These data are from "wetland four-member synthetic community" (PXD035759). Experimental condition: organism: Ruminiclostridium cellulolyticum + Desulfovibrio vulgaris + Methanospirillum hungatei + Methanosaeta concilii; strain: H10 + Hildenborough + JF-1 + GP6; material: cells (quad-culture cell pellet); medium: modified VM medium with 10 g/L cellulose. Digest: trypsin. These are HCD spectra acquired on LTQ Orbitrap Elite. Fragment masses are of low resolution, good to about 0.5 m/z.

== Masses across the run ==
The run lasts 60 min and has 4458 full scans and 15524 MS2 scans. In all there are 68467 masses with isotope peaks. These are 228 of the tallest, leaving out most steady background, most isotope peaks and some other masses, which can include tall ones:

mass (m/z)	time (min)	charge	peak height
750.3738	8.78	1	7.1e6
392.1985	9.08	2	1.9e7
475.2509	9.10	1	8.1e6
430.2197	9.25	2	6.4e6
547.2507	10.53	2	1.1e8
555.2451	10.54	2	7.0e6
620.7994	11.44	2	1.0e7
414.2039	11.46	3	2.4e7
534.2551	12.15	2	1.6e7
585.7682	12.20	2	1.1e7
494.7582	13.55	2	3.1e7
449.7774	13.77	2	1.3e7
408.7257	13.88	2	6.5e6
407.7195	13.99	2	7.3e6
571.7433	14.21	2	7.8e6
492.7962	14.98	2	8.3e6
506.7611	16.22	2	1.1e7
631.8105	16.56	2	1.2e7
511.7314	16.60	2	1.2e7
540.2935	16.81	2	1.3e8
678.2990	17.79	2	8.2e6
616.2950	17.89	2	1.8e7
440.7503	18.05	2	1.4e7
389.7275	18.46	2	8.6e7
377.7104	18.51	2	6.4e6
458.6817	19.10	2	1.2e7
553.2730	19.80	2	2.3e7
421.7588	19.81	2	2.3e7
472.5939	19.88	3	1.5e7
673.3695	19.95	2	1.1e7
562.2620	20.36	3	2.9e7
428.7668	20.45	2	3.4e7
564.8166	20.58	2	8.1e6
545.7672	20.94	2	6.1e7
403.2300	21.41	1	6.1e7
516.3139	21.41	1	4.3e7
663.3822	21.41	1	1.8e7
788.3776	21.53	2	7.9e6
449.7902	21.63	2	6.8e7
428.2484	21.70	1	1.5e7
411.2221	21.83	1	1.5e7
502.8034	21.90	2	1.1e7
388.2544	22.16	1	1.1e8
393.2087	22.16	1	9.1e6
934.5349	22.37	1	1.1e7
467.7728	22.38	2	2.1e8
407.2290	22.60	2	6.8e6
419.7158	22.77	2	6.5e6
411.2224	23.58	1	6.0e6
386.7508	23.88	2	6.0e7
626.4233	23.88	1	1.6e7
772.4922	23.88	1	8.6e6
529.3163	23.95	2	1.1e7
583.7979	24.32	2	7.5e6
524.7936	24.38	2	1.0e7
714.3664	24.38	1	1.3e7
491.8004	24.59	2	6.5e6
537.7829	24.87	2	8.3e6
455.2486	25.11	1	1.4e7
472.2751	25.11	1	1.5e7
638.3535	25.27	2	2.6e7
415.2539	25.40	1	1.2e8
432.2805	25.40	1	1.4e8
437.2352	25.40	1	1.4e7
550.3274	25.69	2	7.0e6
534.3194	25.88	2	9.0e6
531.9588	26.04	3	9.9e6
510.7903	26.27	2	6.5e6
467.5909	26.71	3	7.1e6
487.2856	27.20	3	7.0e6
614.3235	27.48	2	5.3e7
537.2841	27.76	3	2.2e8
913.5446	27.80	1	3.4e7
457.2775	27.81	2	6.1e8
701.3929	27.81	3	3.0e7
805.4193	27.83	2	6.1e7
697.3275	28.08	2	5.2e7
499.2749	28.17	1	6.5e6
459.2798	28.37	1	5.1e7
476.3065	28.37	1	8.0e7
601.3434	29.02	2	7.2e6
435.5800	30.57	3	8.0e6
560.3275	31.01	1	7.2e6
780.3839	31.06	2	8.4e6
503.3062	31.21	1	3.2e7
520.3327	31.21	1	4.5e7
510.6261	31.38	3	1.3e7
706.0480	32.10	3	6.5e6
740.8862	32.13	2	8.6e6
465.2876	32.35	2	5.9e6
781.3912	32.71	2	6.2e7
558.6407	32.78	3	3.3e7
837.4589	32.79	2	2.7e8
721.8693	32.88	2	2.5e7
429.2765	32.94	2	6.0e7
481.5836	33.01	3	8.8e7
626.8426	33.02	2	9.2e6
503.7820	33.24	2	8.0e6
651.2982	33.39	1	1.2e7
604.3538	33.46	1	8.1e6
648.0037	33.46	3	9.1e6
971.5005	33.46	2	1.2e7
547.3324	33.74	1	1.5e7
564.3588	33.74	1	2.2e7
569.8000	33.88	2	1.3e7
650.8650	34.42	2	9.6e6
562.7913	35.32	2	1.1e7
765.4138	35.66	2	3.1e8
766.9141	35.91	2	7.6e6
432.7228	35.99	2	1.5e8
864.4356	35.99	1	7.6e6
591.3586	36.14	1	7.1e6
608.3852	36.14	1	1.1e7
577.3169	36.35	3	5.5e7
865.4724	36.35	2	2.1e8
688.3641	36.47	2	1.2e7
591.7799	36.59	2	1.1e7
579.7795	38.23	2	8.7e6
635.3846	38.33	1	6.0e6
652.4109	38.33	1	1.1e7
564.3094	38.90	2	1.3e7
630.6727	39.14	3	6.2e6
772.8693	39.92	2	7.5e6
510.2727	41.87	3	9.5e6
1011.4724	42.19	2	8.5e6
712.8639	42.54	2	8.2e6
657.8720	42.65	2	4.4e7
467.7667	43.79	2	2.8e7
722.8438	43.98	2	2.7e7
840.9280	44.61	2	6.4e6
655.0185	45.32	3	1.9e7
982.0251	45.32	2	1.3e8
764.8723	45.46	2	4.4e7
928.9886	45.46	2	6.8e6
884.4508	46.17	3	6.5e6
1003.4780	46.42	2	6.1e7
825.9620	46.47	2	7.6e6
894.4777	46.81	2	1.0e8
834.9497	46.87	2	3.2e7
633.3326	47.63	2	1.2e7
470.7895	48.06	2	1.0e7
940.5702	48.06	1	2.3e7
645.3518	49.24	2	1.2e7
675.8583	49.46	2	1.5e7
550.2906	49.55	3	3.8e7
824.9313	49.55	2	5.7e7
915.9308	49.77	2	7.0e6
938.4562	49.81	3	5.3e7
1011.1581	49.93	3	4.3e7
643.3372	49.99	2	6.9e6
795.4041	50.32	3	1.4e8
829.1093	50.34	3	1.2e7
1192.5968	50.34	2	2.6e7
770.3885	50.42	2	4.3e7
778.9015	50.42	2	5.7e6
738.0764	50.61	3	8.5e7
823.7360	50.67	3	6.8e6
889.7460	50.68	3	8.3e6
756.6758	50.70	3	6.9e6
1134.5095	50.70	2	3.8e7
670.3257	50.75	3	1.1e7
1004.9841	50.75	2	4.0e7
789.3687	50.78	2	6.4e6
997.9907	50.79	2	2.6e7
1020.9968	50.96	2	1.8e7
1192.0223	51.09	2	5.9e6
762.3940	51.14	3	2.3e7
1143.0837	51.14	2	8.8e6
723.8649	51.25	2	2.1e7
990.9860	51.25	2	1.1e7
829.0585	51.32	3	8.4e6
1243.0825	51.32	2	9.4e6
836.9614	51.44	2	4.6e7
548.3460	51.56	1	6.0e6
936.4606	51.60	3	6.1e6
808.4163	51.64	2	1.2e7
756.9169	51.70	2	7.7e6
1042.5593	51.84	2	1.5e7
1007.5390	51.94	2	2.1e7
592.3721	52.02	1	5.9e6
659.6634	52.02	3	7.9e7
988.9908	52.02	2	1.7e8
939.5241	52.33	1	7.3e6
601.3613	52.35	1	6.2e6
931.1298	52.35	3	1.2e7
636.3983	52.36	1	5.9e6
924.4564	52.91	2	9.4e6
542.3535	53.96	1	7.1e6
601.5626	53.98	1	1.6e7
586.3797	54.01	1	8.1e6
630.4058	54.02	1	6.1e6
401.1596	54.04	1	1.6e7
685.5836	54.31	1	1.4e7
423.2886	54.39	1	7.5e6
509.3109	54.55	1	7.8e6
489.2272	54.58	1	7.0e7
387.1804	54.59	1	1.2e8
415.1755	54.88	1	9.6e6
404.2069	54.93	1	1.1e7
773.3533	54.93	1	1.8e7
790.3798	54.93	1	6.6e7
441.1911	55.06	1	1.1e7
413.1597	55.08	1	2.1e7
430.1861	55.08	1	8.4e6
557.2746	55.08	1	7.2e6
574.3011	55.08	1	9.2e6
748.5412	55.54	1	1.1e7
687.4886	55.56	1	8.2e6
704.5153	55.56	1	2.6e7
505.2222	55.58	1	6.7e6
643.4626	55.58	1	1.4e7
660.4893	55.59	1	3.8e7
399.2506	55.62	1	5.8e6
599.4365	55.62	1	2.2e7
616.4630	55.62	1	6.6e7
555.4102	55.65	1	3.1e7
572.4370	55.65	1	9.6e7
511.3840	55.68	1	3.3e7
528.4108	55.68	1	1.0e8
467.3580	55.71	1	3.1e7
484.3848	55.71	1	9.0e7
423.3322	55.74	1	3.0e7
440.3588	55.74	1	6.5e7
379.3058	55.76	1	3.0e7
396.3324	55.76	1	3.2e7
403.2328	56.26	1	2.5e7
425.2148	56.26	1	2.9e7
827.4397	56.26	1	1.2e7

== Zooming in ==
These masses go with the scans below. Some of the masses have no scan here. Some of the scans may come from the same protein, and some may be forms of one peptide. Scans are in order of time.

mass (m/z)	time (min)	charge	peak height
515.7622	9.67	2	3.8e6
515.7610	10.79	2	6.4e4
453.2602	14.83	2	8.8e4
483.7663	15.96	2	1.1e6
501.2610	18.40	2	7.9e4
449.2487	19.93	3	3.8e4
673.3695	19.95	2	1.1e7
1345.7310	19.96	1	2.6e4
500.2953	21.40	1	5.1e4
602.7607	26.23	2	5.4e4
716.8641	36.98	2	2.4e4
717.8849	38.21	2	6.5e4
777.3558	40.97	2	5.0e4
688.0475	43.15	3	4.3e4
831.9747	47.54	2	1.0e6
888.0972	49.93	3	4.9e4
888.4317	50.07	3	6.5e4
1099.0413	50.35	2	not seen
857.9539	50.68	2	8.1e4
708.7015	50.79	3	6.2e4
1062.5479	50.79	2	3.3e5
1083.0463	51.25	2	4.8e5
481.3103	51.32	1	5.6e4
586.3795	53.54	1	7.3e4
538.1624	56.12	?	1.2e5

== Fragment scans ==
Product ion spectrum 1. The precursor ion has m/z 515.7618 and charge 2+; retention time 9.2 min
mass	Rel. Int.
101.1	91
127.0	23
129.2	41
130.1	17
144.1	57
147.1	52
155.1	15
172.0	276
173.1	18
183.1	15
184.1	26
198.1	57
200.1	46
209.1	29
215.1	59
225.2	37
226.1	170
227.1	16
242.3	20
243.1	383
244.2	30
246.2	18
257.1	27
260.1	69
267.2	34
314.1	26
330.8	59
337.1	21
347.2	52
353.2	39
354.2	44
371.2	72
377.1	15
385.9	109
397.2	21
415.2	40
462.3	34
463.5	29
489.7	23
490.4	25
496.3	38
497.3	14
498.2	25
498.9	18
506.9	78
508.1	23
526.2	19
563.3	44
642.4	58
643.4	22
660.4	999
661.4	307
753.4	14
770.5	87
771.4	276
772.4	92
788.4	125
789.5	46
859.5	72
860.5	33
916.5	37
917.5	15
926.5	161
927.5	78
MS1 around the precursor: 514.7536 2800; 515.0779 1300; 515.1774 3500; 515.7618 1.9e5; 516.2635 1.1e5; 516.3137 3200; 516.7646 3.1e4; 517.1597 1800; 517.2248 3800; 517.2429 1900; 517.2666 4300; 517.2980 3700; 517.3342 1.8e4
Proposed peptide: NGAQPTDTVK
Reliability: 0.99
Protein: Small ribosomal subunit protein bS16 (rpsP, B8I7T2)
Peak identities: {"660.4": "y6", "243.1": "b3", "661.4": "y6 isotope", "172.0": "b2", "771.4": "y7-NH3", "226.1": "b3-NH3", "788.4": "y7", "385.9": "y7-H2O++", "772.4": "y7-NH3 isotope", "770.5": "y7-H2O", "371.2": "b4", "859.5": "y8", "215.1": "a3", "330.8": "y6++", "642.4": "y6-H2O", "144.1": "a2", "147.1": "y1", "347.2": "y3", "789.5": "y7 isotope", "563.3": "y5", "354.2": "b4-NH3", "129.2": "y1-H2O", "353.2": "b4-H2O", "225.2": "b3-H2O", "916.5": "y9", "462.3": "y4", "860.5": "y8 isotope", "246.2": "y2", "917.5": "y9 isotope", "155.1": "b2-NH3"}

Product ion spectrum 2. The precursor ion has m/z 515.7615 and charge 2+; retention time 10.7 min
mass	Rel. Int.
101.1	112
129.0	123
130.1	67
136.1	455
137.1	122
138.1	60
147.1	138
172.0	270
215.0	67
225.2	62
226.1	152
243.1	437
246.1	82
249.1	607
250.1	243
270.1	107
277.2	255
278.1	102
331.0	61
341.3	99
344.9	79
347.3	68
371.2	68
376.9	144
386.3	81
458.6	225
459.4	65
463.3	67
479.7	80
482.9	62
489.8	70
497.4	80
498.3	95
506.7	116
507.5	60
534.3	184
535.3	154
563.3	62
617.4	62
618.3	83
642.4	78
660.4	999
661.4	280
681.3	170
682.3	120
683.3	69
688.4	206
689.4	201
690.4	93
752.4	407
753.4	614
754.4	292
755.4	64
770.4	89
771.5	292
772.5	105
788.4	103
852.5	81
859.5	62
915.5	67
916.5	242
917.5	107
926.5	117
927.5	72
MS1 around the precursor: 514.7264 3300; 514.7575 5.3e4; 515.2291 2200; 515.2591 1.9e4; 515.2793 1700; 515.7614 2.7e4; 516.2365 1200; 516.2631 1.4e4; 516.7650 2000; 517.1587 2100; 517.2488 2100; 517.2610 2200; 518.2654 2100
Same precursor as scan 1. Shared peaks include scan 1's y1, y2, y3, y5, y6, y7, y8 and y9.
Proposed peptide: NGAQPTDTVK
Reliability: 0.99
Protein: Small ribosomal subunit protein bS16 (rpsP, B8I7T2)
Peak identities: {"660.4": "y6", "243.1": "b3", "661.4": "y6 isotope", "172.0": "b2", "916.5": "y9", "226.1": "b3-NH3", "147.1": "y1", "129.0": "y1-H2O", "506.7": "parent-H2O++", "917.5": "y9 isotope", "788.4": "y7", "770.4": "y7-H2O", "246.1": "y2", "642.4": "y6-H2O", "371.2": "b4", "347.3": "y3", "215.0": "a3", "859.5": "y8", "563.3": "y5", "225.2": "b3-H2O"}

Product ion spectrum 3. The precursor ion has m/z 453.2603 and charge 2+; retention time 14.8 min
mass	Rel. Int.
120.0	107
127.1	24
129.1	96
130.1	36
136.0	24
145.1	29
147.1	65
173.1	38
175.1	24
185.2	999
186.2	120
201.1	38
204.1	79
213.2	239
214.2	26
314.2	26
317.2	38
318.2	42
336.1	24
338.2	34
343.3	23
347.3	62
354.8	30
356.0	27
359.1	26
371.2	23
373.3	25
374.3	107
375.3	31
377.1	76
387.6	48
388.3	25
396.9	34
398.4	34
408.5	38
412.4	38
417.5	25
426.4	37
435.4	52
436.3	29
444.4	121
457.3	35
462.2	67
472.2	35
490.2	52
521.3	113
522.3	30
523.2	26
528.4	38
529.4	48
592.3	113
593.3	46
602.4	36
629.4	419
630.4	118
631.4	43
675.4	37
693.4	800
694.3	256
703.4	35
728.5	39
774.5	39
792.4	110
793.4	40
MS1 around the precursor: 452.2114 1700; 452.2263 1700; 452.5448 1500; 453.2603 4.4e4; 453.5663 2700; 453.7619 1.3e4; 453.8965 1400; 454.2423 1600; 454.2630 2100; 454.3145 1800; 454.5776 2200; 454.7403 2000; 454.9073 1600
Proposed peptide: LVTAM(+15.99)GIGK
Reliability: 0.99
Protein: Toxin YqcG C-terminal domain-containing protein (Ccel_1492, B8I219)
Peak identities: {"185.2": "a2", "693.4": "y7", "694.3": "y7 isotope", "213.2": "b2", "444.4": "parent-H2O++", "592.3": "y6", "521.3": "y5", "792.4": "y8", "374.3": "y4", "129.1": "y1-H2O", "204.1": "y2", "147.1": "y1", "593.3": "y6 isotope", "793.4": "y8 isotope", "774.5": "y8-H2O", "317.2": "y3", "675.4": "y7-H2O", "375.3": "y4 isotope", "522.3": "y5 isotope", "314.2": "b3"}

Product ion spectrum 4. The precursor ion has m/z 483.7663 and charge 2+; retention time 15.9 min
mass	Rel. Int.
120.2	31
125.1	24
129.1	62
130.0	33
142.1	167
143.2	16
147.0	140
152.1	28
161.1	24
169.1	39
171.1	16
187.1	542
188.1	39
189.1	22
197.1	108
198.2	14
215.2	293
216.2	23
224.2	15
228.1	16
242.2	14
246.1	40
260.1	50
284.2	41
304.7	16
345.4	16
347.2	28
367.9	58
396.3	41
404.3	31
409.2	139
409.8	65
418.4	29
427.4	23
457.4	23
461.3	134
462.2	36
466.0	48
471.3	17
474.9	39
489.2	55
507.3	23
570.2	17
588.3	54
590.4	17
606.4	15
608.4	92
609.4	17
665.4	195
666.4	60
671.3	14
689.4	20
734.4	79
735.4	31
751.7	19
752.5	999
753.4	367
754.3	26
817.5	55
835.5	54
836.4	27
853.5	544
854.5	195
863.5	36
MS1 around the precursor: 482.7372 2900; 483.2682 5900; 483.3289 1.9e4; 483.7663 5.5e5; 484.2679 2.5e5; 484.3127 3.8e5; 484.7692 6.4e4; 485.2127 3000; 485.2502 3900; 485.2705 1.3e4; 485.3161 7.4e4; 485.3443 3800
Proposed peptide: ITSGFGGTVK
Reliability: 0.99
Protein: Toxin YqcG C-terminal domain-containing protein (Ccel_1492, B8I219)
Peak identities: {"752.5": "y8", "853.5": "y9", "187.1": "a2", "753.4": "y8 isotope", "215.2": "b2", "665.4": "y7", "854.5": "y9 isotope", "147.0": "y1", "461.3": "y5", "197.1": "b2-H2O", "608.4": "y6", "734.4": "y8-H2O", "129.1": "y1-H2O", "666.4": "y7 isotope", "835.5": "y9-H2O", "284.2": "b3-H2O", "246.1": "y2", "462.2": "y5 isotope", "120.2": "Imm-F", "404.3": "y4", "347.2": "y3", "427.4": "y9++", "590.4": "y6-H2O", "609.4": "y6 isotope"}

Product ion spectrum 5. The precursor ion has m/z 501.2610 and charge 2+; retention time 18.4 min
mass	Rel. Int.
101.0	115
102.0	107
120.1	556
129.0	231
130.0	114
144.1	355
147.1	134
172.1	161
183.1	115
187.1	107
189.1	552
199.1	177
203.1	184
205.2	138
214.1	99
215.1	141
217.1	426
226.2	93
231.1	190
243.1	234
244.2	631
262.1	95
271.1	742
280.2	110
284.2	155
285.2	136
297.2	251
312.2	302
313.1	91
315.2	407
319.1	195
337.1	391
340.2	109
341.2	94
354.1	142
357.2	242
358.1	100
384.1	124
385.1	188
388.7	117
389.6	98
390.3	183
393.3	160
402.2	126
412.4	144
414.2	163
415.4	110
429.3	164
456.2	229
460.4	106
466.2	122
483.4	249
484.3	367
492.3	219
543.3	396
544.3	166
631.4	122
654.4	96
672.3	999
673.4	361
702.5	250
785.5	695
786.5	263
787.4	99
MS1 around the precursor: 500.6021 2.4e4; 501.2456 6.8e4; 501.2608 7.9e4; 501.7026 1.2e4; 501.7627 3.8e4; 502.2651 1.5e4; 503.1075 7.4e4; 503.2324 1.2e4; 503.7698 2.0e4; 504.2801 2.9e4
Proposed peptide: DTIEEVAPK
Reliability: 0.99
Protein: Tryptophan--tRNA ligase (trpS, Q72FS1, Nitratidesulfovibrio vulgaris)
Peak identities: {"672.3": "y6", "785.5": "y7", "244.2": "y2", "189.1": "a2", "217.1": "b2", "315.2": "y3", "543.3": "y5", "673.4": "y6 isotope", "312.2": "b3-H2O", "786.5": "y7 isotope", "297.2": "y3-H2O", "492.3": "parent-H2O++", "199.1": "b2-H2O", "544.3": "y5 isotope", "414.2": "y4", "393.3": "y7++", "147.1": "y1", "654.4": "y6-H2O", "226.2": "y2-H2O"}

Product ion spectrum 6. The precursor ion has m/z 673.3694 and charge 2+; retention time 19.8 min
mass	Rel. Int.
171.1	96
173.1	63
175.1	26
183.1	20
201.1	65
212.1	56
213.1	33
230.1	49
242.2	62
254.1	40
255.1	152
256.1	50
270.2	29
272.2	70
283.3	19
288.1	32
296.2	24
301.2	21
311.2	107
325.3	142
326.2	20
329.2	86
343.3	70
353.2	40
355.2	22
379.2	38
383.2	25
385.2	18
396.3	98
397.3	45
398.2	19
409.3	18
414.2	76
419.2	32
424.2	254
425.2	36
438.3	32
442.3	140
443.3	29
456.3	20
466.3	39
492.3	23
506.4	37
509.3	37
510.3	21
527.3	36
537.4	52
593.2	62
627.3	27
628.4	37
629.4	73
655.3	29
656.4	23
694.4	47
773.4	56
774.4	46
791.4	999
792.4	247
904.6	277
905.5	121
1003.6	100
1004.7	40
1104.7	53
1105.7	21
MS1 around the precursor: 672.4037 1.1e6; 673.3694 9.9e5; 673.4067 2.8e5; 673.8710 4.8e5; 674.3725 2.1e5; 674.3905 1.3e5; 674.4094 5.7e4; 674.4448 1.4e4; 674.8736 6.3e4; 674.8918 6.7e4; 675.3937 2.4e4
Proposed peptide: LGATVIPTSSGNTK
Reliability: 0.99
Protein: Phenylacetate-coenzyme A ligase (Ccel_0669, B8I7C5)
Peak identities: {"791.4": "y8", "904.6": "y9", "424.2": "b5-H2O", "792.4": "y8 isotope", "325.3": "b4-H2O", "442.3": "b5", "905.5": "y9 isotope", "1003.6": "y10", "396.3": "y8++", "171.1": "b2", "414.2": "a5", "343.3": "b4", "593.2": "y6", "242.2": "b3", "773.4": "y8-H2O", "1104.7": "y11", "537.4": "b6-H2O", "230.1": "y2-H2O", "694.4": "y7", "1004.7": "y10 isotope", "506.4": "y5", "425.2": "b5-H2O isotope", "527.3": "a6", "419.2": "y4", "443.3": "b5 isotope", "1105.7": "y11 isotope"}

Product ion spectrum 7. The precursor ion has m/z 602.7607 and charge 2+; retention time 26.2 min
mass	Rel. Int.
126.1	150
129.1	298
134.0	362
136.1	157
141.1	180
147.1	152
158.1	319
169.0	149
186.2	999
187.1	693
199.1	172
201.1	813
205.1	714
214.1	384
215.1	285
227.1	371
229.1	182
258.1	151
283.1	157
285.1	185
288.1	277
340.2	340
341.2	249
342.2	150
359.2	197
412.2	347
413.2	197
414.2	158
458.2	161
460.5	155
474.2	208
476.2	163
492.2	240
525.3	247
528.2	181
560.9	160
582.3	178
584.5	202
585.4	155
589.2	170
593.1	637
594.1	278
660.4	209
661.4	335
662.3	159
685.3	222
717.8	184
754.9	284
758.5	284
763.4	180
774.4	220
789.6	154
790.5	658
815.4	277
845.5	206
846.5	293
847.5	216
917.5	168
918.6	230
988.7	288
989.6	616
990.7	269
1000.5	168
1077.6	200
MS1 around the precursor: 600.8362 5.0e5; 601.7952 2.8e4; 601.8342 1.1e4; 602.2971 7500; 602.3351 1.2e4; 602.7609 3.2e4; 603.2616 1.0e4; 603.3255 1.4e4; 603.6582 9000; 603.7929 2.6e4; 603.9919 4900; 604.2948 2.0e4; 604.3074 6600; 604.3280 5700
Proposed peptide: NAPEIGMTGEAD
Reliability: 0.99
Protein: Toxin YqcG C-terminal domain-containing protein (Ccel_1492, B8I219)
Peak identities: {"186.2": "b2", "205.1": "y2", "134.0": "y1", "412.2": "b4", "158.1": "a2", "525.3": "b5", "492.2": "y5", "474.2": "y5-H2O", "582.3": "b6", "1000.5": "b10", "283.1": "b3", "169.0": "b2-NH3"}

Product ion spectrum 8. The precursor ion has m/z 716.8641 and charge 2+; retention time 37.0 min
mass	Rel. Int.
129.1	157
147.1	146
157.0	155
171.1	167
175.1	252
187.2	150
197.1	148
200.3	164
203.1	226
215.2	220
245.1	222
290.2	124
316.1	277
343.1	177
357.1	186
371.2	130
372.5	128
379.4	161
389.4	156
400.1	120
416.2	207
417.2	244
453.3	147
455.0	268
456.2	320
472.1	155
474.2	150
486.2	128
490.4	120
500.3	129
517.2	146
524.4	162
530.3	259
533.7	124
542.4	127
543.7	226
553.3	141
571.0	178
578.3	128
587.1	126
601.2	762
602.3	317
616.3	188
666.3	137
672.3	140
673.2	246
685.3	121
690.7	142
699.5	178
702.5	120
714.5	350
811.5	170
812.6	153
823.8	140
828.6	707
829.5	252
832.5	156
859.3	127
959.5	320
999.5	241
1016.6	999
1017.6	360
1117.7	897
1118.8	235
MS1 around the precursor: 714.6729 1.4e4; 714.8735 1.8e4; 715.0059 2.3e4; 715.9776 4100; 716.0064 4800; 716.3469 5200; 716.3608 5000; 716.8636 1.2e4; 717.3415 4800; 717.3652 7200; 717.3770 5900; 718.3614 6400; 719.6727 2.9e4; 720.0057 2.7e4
Proposed peptide: SDITGMNIANQLR
Reliability: 0.99
Protein: Stage 0 sporulation protein A homolog (Ccel_3116, B8I081)
Peak identities: {"1016.6": "y9", "1117.7": "y10", "601.2": "y5", "828.6": "y7", "1017.6": "y9 isotope", "714.5": "y6", "959.5": "y8", "456.2": "b5-H2O", "602.3": "y5 isotope", "316.1": "b3", "530.3": "y4", "829.5": "y7 isotope", "175.1": "y1 or a2", "417.2": "b4", "999.5": "b10-H2O or y9-NH3", "1118.8": "y10 isotope", "203.1": "b2", "416.2": "y3", "832.5": "b8", "474.2": "b5"}

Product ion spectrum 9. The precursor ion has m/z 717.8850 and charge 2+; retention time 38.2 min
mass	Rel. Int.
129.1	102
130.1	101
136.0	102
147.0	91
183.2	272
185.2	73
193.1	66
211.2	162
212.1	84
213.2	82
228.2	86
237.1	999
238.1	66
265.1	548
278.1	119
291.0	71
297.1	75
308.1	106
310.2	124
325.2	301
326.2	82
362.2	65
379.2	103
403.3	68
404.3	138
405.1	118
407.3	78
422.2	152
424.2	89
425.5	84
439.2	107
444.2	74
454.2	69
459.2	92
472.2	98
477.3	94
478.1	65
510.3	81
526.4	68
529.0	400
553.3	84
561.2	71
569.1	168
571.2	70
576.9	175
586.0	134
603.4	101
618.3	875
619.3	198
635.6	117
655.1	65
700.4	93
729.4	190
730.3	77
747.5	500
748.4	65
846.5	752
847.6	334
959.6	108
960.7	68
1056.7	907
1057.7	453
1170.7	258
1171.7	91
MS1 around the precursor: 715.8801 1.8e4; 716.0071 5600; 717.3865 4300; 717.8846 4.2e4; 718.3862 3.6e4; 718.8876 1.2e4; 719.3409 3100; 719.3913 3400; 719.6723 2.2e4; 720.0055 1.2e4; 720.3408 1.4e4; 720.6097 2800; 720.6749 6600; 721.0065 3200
Proposed peptide: TYNPIVEPVQFK
Reliability: 0.99
Protein: Small ribosomal subunit protein bS16 (rpsP, B8I7T2)
Peak identities: {"237.1": "a2", "1056.7": "y9", "618.3": "y5", "846.5": "y7", "265.1": "b2", "747.5": "y6", "1057.7": "y9 isotope", "529.0": "y9++", "847.6": "y7 isotope", "1170.7": "y10", "619.3": "y5 isotope", "729.4": "y6-H2O", "422.2": "y3", "404.3": "y3-H2O", "586.0": "y10++", "959.6": "y8", "379.2": "b3", "129.1": "y1-H2O", "136.0": "Imm-Y", "459.2": "b4-NH3", "147.0": "y1", "1171.7": "y10 isotope", "561.2": "a5", "571.2": "b5-H2O", "960.7": "y8 isotope", "362.2": "b3-NH3", "748.4": "y6 isotope"}

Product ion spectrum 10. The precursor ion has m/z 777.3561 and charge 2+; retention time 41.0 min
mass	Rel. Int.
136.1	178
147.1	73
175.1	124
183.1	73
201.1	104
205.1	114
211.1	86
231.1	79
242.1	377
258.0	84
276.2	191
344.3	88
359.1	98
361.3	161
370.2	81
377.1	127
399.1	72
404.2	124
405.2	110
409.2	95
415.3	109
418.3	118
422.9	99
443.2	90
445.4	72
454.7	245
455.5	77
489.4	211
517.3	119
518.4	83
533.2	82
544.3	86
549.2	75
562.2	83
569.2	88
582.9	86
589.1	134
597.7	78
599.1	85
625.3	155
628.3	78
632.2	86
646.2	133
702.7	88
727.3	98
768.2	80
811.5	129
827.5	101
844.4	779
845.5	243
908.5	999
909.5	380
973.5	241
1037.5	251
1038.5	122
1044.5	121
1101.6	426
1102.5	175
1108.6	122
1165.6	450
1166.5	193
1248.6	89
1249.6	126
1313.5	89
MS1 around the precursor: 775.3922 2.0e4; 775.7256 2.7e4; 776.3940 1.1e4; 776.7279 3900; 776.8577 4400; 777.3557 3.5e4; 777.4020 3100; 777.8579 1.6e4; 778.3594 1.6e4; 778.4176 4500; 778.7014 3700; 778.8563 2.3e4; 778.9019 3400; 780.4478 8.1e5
Proposed peptide: AGIFGAEPWSESM(+15.99)R
Reliability: 0.99
Protein: Phenylacetate-coenzyme A ligase (Ccel_0669, B8I7C5)
Peak identities: {"908.5": "y7", "1165.6": "y10", "909.5": "y7 isotope", "242.1": "b3", "1037.5": "y8", "454.7": "y7++", "489.4": "a6", "1166.5": "y10 isotope", "361.3": "a4", "625.3": "y5", "646.2": "b7", "811.5": "y6", "175.1": "y1", "1108.6": "y9", "1038.5": "y8 isotope", "517.3": "b6", "418.3": "a5", "409.2": "y3", "628.3": "b7-H2O"}

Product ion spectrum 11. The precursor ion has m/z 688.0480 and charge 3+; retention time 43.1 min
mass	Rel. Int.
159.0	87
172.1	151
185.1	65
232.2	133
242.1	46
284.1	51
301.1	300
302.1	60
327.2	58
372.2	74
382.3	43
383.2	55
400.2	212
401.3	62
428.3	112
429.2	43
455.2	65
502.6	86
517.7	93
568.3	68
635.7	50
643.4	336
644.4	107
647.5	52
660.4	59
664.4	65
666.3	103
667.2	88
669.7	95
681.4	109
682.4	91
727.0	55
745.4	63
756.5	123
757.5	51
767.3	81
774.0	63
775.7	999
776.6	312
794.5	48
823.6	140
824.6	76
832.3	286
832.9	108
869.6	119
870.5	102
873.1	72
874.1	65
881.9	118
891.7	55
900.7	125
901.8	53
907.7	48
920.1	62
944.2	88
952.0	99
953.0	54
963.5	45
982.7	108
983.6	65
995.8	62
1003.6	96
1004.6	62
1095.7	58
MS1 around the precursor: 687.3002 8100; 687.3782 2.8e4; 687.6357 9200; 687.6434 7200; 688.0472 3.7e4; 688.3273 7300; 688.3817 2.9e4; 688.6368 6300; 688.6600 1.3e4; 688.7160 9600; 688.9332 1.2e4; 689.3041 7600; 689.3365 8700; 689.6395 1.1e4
Proposed peptide: NGEVIPDNQLLLIPKADGR
Reliability: 0.99
Protein: Uncharacterized protein (Ccel_2923, B8I8B7)
Peak identities: {"775.7": "y14++", "643.4": "y6", "301.1": "b3", "832.3": "y15++", "400.2": "b4", "172.1": "b2", "232.2": "y2", "756.5": "y7", "869.6": "y8", "881.9": "y16++", "982.7": "y9", "644.4": "y6 isotope", "669.7": "y12++", "517.7": "y14+++", "372.2": "a4", "983.6": "y9 isotope", "660.4": "y12-H2O++", "1095.7": "y10", "383.2": "b4-NH3", "727.0": "y13++", "757.5": "y7 isotope", "284.1": "b3-NH3"}

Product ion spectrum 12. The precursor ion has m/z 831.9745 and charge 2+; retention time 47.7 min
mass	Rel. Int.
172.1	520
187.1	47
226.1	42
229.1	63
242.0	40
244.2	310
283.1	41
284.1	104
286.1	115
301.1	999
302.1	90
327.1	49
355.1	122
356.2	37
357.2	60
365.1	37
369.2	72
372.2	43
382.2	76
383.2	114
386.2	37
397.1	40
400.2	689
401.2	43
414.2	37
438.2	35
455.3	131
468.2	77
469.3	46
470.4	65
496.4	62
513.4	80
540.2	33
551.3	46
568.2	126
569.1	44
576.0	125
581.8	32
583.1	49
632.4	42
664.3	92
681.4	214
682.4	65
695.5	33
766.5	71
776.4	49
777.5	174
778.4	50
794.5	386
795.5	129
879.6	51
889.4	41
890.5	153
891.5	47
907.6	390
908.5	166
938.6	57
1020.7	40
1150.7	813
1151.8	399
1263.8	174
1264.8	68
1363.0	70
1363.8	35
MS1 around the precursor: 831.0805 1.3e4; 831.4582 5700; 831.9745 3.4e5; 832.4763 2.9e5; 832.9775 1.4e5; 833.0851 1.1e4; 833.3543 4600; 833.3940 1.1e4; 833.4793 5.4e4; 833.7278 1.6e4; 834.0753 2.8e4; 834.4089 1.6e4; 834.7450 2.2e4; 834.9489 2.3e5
Compared with scan 11, this peptide measures about 399.19 Da lighter. Recurring here: scan 11's b2, b3 and b4. Shifted by that mass, divided by the ion's charge: scan 11's y6 to 244.2 (y2 here), y7 to 357.2 (y3 here), y8 to 470.4 (y4 here), y14++ to 576.0 (y10++ here), y15++ to 632.4 (y11++ here).
Proposed peptide: NGEVIPDNQLLLIPK
Reliability: 0.99
Protein: Uncharacterized protein (Ccel_2923, B8I8B7)
Peak identities: {"301.1": "b3", "1150.7": "y10", "400.2": "b4", "172.1": "b2", "1151.8": "y10 isotope", "244.2": "y2", "1263.8": "y11", "576.0": "y10++", "383.2": "b4-NH3", "284.1": "b3-NH3", "513.4": "b5", "382.2": "b4-H2O", "1363.0": "y12", "1264.8": "y11 isotope", "470.4": "y4", "496.4": "b5-NH3", "357.2": "y3", "938.6": "y8", "372.2": "a4", "401.2": "b4 isotope", "226.1": "y2-H2O", "632.4": "y11++", "283.1": "b3-H2O", "1363.8": "y12 isotope"}

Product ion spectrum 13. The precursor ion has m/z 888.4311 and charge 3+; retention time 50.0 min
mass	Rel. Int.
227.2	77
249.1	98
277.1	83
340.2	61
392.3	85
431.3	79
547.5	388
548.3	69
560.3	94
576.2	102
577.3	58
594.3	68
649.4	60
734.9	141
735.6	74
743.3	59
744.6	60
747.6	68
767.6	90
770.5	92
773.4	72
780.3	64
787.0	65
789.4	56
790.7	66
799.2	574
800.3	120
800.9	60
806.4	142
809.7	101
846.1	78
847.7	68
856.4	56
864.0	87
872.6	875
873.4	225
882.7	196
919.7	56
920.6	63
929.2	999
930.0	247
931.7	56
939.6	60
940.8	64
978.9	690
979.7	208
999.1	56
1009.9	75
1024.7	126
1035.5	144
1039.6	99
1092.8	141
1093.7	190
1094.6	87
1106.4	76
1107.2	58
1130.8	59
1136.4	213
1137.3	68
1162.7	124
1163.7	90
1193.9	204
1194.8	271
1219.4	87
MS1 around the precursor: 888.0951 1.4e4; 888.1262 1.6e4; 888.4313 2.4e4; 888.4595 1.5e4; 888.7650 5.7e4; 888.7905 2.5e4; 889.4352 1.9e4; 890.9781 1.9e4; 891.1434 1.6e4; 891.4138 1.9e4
Proposed peptide: FEDSDIVIFGAPYDGTTTFRPGTR as its M+1 isotope
Reliability: 0.99
Protein: Agmatinase (Ccel_2434, B8I5M8)
Peak identities: {"929.2": "y17++", "872.6": "y16++", "978.9": "y18++", "799.2": "y15++", "547.5": "y10++", "1136.4": "y21++", "1193.9": "y22++", "1093.7": "y10", "1035.5": "y19++", "806.4": "b7", "734.9": "y13++", "1092.8": "y20++", "576.2": "b5-H2O or y16-H2O+++", "249.1": "a2", "770.5": "y14++", "1094.6": "y10 isotope", "392.3": "b3", "277.1": "b2", "594.3": "b5"}

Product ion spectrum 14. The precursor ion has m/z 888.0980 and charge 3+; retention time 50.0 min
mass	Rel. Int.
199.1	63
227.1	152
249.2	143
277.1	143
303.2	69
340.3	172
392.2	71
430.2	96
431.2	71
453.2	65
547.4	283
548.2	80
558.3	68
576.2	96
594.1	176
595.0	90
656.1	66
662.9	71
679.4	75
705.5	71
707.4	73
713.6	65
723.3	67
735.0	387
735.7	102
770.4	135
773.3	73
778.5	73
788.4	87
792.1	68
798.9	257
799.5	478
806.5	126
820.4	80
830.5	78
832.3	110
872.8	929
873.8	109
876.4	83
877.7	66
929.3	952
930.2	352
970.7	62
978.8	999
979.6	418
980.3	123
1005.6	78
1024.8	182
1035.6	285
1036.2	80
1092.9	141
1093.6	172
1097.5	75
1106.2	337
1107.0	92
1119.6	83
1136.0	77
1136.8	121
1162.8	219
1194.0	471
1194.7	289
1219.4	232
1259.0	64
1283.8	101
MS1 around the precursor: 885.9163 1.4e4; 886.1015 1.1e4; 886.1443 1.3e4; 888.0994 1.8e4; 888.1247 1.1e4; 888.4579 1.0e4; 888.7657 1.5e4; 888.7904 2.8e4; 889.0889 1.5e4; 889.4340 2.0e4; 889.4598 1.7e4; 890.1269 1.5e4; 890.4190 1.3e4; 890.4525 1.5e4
Proposed peptide: FEDSDIVIFGAPYDGTTTFRPGTR
Reliability: 0.99
Protein: Agmatinase (Ccel_2434, B8I5M8)
Peak identities: {"978.8": "y18++", "929.3": "y17++", "872.8": "y16++", "1194.0": "b22++ or y22++", "735.0": "y13++", "547.4": "y10++", "798.9": "y15++", "594.1": "b5", "1093.6": "y10", "277.1": "b2", "249.2": "a2", "1092.9": "y20++", "770.4": "y14++", "806.5": "b7", "576.2": "b5-H2O or y16-H2O+++", "430.2": "y4", "595.0": "b5 isotope", "788.4": "b7-H2O", "1136.0": "y21++", "679.4": "a6", "707.4": "b6", "392.2": "b3"}

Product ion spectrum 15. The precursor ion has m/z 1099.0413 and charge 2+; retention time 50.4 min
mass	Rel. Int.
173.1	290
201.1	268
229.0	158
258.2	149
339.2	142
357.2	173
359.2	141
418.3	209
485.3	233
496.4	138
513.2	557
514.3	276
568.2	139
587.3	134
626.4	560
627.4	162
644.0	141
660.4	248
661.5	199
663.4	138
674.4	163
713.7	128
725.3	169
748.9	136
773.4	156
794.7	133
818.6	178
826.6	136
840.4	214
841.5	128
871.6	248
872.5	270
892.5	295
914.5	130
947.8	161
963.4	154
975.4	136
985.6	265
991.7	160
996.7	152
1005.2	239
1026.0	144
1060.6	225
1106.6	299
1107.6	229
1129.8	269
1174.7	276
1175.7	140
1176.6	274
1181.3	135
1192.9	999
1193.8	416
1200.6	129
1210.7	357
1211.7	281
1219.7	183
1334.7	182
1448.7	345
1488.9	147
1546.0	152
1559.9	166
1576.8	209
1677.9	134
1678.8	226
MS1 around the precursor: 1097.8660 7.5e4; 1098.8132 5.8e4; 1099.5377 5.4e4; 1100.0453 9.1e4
Proposed peptide: TVVGYTQNDLDVW(+31.99)SEVIAR
Reliability: 0.90
Protein: Phenylacetate-coenzyme A ligase (Ccel_0669, B8I7C5)
Peak identities: {"1448.7": "y12", "1106.6": "y9", "892.5": "y7", "173.1": "a2", "201.1": "b2", "1107.6": "y9 isotope", "1576.8": "y13", "1219.7": "y10", "1334.7": "y11", "357.2": "b4", "1559.9": "y13-NH3", "674.4": "y6", "991.7": "y8", "339.2": "b4-H2O", "359.2": "y3", "1677.9": "y14", "587.3": "y5"}

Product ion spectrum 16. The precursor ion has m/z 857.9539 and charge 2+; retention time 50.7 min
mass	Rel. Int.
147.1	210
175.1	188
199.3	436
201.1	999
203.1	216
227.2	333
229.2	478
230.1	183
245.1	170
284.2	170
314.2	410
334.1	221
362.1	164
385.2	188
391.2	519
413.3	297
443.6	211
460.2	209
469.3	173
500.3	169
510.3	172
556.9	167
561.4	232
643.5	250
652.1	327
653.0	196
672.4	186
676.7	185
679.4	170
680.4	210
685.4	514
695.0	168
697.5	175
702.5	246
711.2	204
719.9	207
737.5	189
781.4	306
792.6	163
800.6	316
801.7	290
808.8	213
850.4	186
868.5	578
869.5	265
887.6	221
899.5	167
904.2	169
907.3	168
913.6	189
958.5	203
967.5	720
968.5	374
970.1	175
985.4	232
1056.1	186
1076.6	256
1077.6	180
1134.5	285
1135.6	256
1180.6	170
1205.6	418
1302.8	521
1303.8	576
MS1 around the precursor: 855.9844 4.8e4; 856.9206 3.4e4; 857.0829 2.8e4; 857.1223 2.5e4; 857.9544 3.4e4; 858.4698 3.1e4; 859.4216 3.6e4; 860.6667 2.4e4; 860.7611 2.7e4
Proposed peptide: VPDTPEYIDGLINLR
Reliability: 0.99
Protein: CheW protein (Ccel_2099, B8I411)
Peak identities: {"1302.8": "y11", "685.4": "y6", "1205.6": "y10", "652.1": "y11++", "800.6": "y7", "413.3": "b4", "1076.6": "y9", "702.5": "y12++", "913.6": "y8", "175.1": "y1", "385.2": "a4 or y3-NH3", "1077.6": "y9 isotope", "510.3": "b5", "284.2": "a3"}

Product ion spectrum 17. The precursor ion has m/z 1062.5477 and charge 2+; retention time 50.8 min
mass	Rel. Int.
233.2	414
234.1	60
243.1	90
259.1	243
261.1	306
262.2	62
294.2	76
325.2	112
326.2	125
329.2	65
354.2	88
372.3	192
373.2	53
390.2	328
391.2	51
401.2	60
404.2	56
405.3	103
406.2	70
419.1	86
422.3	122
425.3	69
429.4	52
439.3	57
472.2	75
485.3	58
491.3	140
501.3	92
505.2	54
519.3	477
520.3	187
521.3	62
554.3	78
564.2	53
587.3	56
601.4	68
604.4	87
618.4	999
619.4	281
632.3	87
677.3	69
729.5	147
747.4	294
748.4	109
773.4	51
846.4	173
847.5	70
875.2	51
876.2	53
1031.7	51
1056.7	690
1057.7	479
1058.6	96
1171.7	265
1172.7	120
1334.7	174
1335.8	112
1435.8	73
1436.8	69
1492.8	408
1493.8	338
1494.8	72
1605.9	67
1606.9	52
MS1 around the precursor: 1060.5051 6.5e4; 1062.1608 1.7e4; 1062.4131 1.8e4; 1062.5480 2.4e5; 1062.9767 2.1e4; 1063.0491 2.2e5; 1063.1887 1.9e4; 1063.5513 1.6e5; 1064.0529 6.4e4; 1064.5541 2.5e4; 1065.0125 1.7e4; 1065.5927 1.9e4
Against scan 9, this peptide measures about 689.33 Da heavier. The peaks in common include that scan's y3, y5, y6, y7 and y9.
Proposed peptide: FIEEIGTYN(+0.98)PIVEPVQFK
Reliability: 0.95
Protein: Small ribosomal subunit protein bS16 (rpsP, B8I7T2)
Peak identities: {"618.4": "y5", "1056.7": "y9", "1057.7": "y9 isotope", "519.3": "b4", "233.2": "a2", "1492.8": "y13", "1493.8": "y13 isotope", "390.2": "b3", "261.1": "b2", "747.4": "y6", "619.4": "y5 isotope", "1171.7": "y10", "372.3": "b3-H2O", "520.3": "b4 isotope", "1334.7": "y11", "846.4": "y7", "729.5": "y6-H2O", "491.3": "a4", "422.3": "y3", "1172.7": "y10 isotope", "1335.8": "y11 isotope", "748.4": "y6 isotope", "405.3": "y3-NH3", "501.3": "b4-H2O", "243.1": "b2-H2O", "632.3": "b5", "604.4": "a5", "294.2": "y2", "1435.8": "y12", "847.5": "y7 isotope", "1436.8": "y12 isotope", "601.4": "y5-NH3", "1605.9": "y14", "404.2": "y3-H2O", "1606.9": "y14 isotope", "391.2": "b3 isotope", "773.4": "b7-NH3"}

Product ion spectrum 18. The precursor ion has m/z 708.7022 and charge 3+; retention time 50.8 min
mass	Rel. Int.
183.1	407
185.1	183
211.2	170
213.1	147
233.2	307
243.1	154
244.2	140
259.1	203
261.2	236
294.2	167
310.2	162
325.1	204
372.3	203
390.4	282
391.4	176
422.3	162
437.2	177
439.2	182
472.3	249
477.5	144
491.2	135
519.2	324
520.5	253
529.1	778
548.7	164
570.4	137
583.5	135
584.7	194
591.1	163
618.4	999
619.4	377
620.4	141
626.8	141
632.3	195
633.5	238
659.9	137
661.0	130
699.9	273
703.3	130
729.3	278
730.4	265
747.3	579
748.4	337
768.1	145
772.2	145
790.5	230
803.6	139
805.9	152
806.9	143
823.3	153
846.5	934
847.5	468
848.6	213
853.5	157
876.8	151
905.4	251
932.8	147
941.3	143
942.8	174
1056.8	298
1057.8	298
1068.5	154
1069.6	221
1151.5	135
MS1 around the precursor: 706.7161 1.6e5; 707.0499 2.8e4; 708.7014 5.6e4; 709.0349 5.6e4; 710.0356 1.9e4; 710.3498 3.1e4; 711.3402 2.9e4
Same neutral mass as scan 17, at another charge and at about the same time. Recurring here: scan 17's b3, b4, b5, y2, y3, y5, y7 and y9.
Proposed peptide: FIEEIGTYN(+0.98)PIVEPVQFK
Reliability: 0.85
Protein: Small ribosomal subunit protein bS16 (rpsP, B8I7T2)
Peak identities: {"618.4": "y5", "846.5": "y7", "529.1": "y9++", "747.3": "y6 or y13++", "847.5": "y7 isotope", "619.4": "y5 isotope", "519.2": "b4", "233.2": "a2", "1056.8": "y9", "390.4": "b3", "261.2": "b2", "790.5": "b7", "372.3": "b3-H2O", "632.3": "b5", "294.2": "y2", "422.3": "y3", "243.1": "b2-H2O", "1068.5": "b9", "932.8": "y16++", "803.6": "y14++", "583.5": "b10++"}

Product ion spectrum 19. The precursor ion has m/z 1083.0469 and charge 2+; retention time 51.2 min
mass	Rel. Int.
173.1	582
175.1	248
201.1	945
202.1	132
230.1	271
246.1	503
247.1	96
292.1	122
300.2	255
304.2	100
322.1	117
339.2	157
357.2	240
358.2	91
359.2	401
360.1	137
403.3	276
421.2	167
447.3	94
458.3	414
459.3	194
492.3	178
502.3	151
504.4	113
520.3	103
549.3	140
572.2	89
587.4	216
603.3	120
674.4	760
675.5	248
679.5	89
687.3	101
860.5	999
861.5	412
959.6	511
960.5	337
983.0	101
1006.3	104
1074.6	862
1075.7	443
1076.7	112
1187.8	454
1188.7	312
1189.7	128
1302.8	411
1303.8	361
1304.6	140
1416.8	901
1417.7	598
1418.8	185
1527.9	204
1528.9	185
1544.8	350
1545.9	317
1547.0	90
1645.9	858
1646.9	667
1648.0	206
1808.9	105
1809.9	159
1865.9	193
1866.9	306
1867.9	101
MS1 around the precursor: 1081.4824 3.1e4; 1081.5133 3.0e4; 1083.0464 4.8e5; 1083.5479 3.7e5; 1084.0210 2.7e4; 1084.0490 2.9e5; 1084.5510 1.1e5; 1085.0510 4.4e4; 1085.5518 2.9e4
Relative to scan 15, the neutral mass is about 31.99 Da lighter. The peaks in common include scan 15's b2, b4, y3, y5 and y6. Moved by the same mass: that scan's y7 to 860.5, y8 to 959.6, y9 to 1074.6, y10 to 1187.8, y11 to 1302.8.
Proposed peptide: TVVGYTQNDLDVWSEVIAR
Reliability: 0.99
Protein: Phenylacetate-coenzyme A ligase (Ccel_0669, B8I7C5)
Peak identities: {"860.5": "y7", "201.1": "b2", "1416.8": "y12", "1074.6": "y9", "1645.9": "y14", "674.4": "y6", "1646.9": "y14 isotope", "1417.7": "y12 isotope", "173.1": "a2", "959.6": "y8", "246.1": "y2", "1187.8": "y10", "1075.7": "y9 isotope", "458.3": "y4", "861.5": "y7 isotope", "1302.8": "y11", "359.2": "y3", "1303.8": "y11 isotope", "1544.8": "y13", "960.5": "y8 isotope", "1545.9": "y13 isotope", "1188.7": "y10 isotope", "300.2": "b3", "175.1": "y1", "675.5": "y6 isotope", "357.2": "b4", "587.4": "y5", "1865.9": "y16", "492.3": "a5", "339.2": "b4-H2O", "502.3": "b5-H2O", "360.1": "y3 isotope", "603.3": "b6-H2O", "1808.9": "y15", "520.3": "b5", "983.0": "y17++"}

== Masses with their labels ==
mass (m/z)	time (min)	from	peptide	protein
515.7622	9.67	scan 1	NGAQPTDTVK	rpsP
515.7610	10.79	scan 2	NGAQPTDTVK	rpsP
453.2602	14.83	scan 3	LVTAM(+15.99)GIGK	Toxin YqcG C-terminal domain-containing protein (B8I219)
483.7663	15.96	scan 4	ITSGFGGTVK	Toxin YqcG C-terminal domain-containing protein (B8I219)
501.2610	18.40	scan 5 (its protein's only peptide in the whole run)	DTIEEVAPK	trpS (rests on one peptide)
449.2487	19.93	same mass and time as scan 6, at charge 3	LGATVIPTSSGNTK	Phenylacetate-coenzyme A ligase (B8I7C5)
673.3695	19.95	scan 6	LGATVIPTSSGNTK	Phenylacetate-coenzyme A ligase (B8I7C5)
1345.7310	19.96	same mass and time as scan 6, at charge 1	LGATVIPTSSGNTK	Phenylacetate-coenzyme A ligase (B8I7C5)
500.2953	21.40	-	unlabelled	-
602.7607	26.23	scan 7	NAPEIGMTGEAD	Toxin YqcG C-terminal domain-containing protein (B8I219)
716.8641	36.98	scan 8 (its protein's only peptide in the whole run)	SDITGMNIANQLR	Stage 0 sporulation protein A homolog (B8I081) (rests on one peptide)
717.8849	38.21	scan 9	TYNPIVEPVQFK	rpsP
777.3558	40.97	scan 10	AGIFGAEPWSESM(+15.99)R	Phenylacetate-coenzyme A ligase (B8I7C5)
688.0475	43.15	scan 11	NGEVIPDNQLLLIPKADGR	Uncharacterized protein (B8I8B7)
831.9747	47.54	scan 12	NGEVIPDNQLLLIPK	Uncharacterized protein (B8I8B7)
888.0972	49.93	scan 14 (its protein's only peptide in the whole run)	FEDSDIVIFGAPYDGTTTFRPGTR	Agmatinase (B8I5M8) (rests on one peptide)
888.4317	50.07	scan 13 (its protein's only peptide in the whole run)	FEDSDIVIFGAPYDGTTTFRPGTR as its M+1 isotope	Agmatinase (B8I5M8) (rests on one peptide)
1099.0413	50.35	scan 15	TVVGYTQNDLDVW(+31.99)SEVIAR	Phenylacetate-coenzyme A ligase (B8I7C5)
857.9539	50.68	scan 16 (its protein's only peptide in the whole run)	VPDTPEYIDGLINLR	CheW protein (B8I411) (rests on one peptide)
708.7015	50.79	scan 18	FIEEIGTYN(+0.98)PIVEPVQFK	rpsP
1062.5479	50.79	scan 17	FIEEIGTYN(+0.98)PIVEPVQFK	rpsP
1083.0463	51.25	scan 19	TVVGYTQNDLDVWSEVIAR	Phenylacetate-coenzyme A ligase (B8I7C5)
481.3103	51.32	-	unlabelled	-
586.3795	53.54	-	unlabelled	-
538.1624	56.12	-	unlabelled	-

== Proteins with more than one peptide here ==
- Scans 1, 2, 9, 17 and 18: 3 peptides of Small ribosomal subunit protein bS16 (rpsP, B8I7T2). These scans cover residues 33-50 and 62-71 of its 81 residues.
- Scans 3, 4 and 7: 3 peptides of Toxin YqcG C-terminal domain-containing protein (Ccel_1492, B8I219). These scans cover residues 201-210, 348-359 and 1051-1059 of its 1343 residues.
- Scans 6, 10, 15 and 19: 3 peptides of Phenylacetate-coenzyme A ligase (Ccel_0669, B8I7C5). These scans cover residues 99-117, 152-165 and 207-220 of its 433 residues.
- Scans 11 and 12: 2 peptides of Uncharacterized protein (Ccel_2923, B8I8B7). These scans cover residues 139-157 of its 176 residues.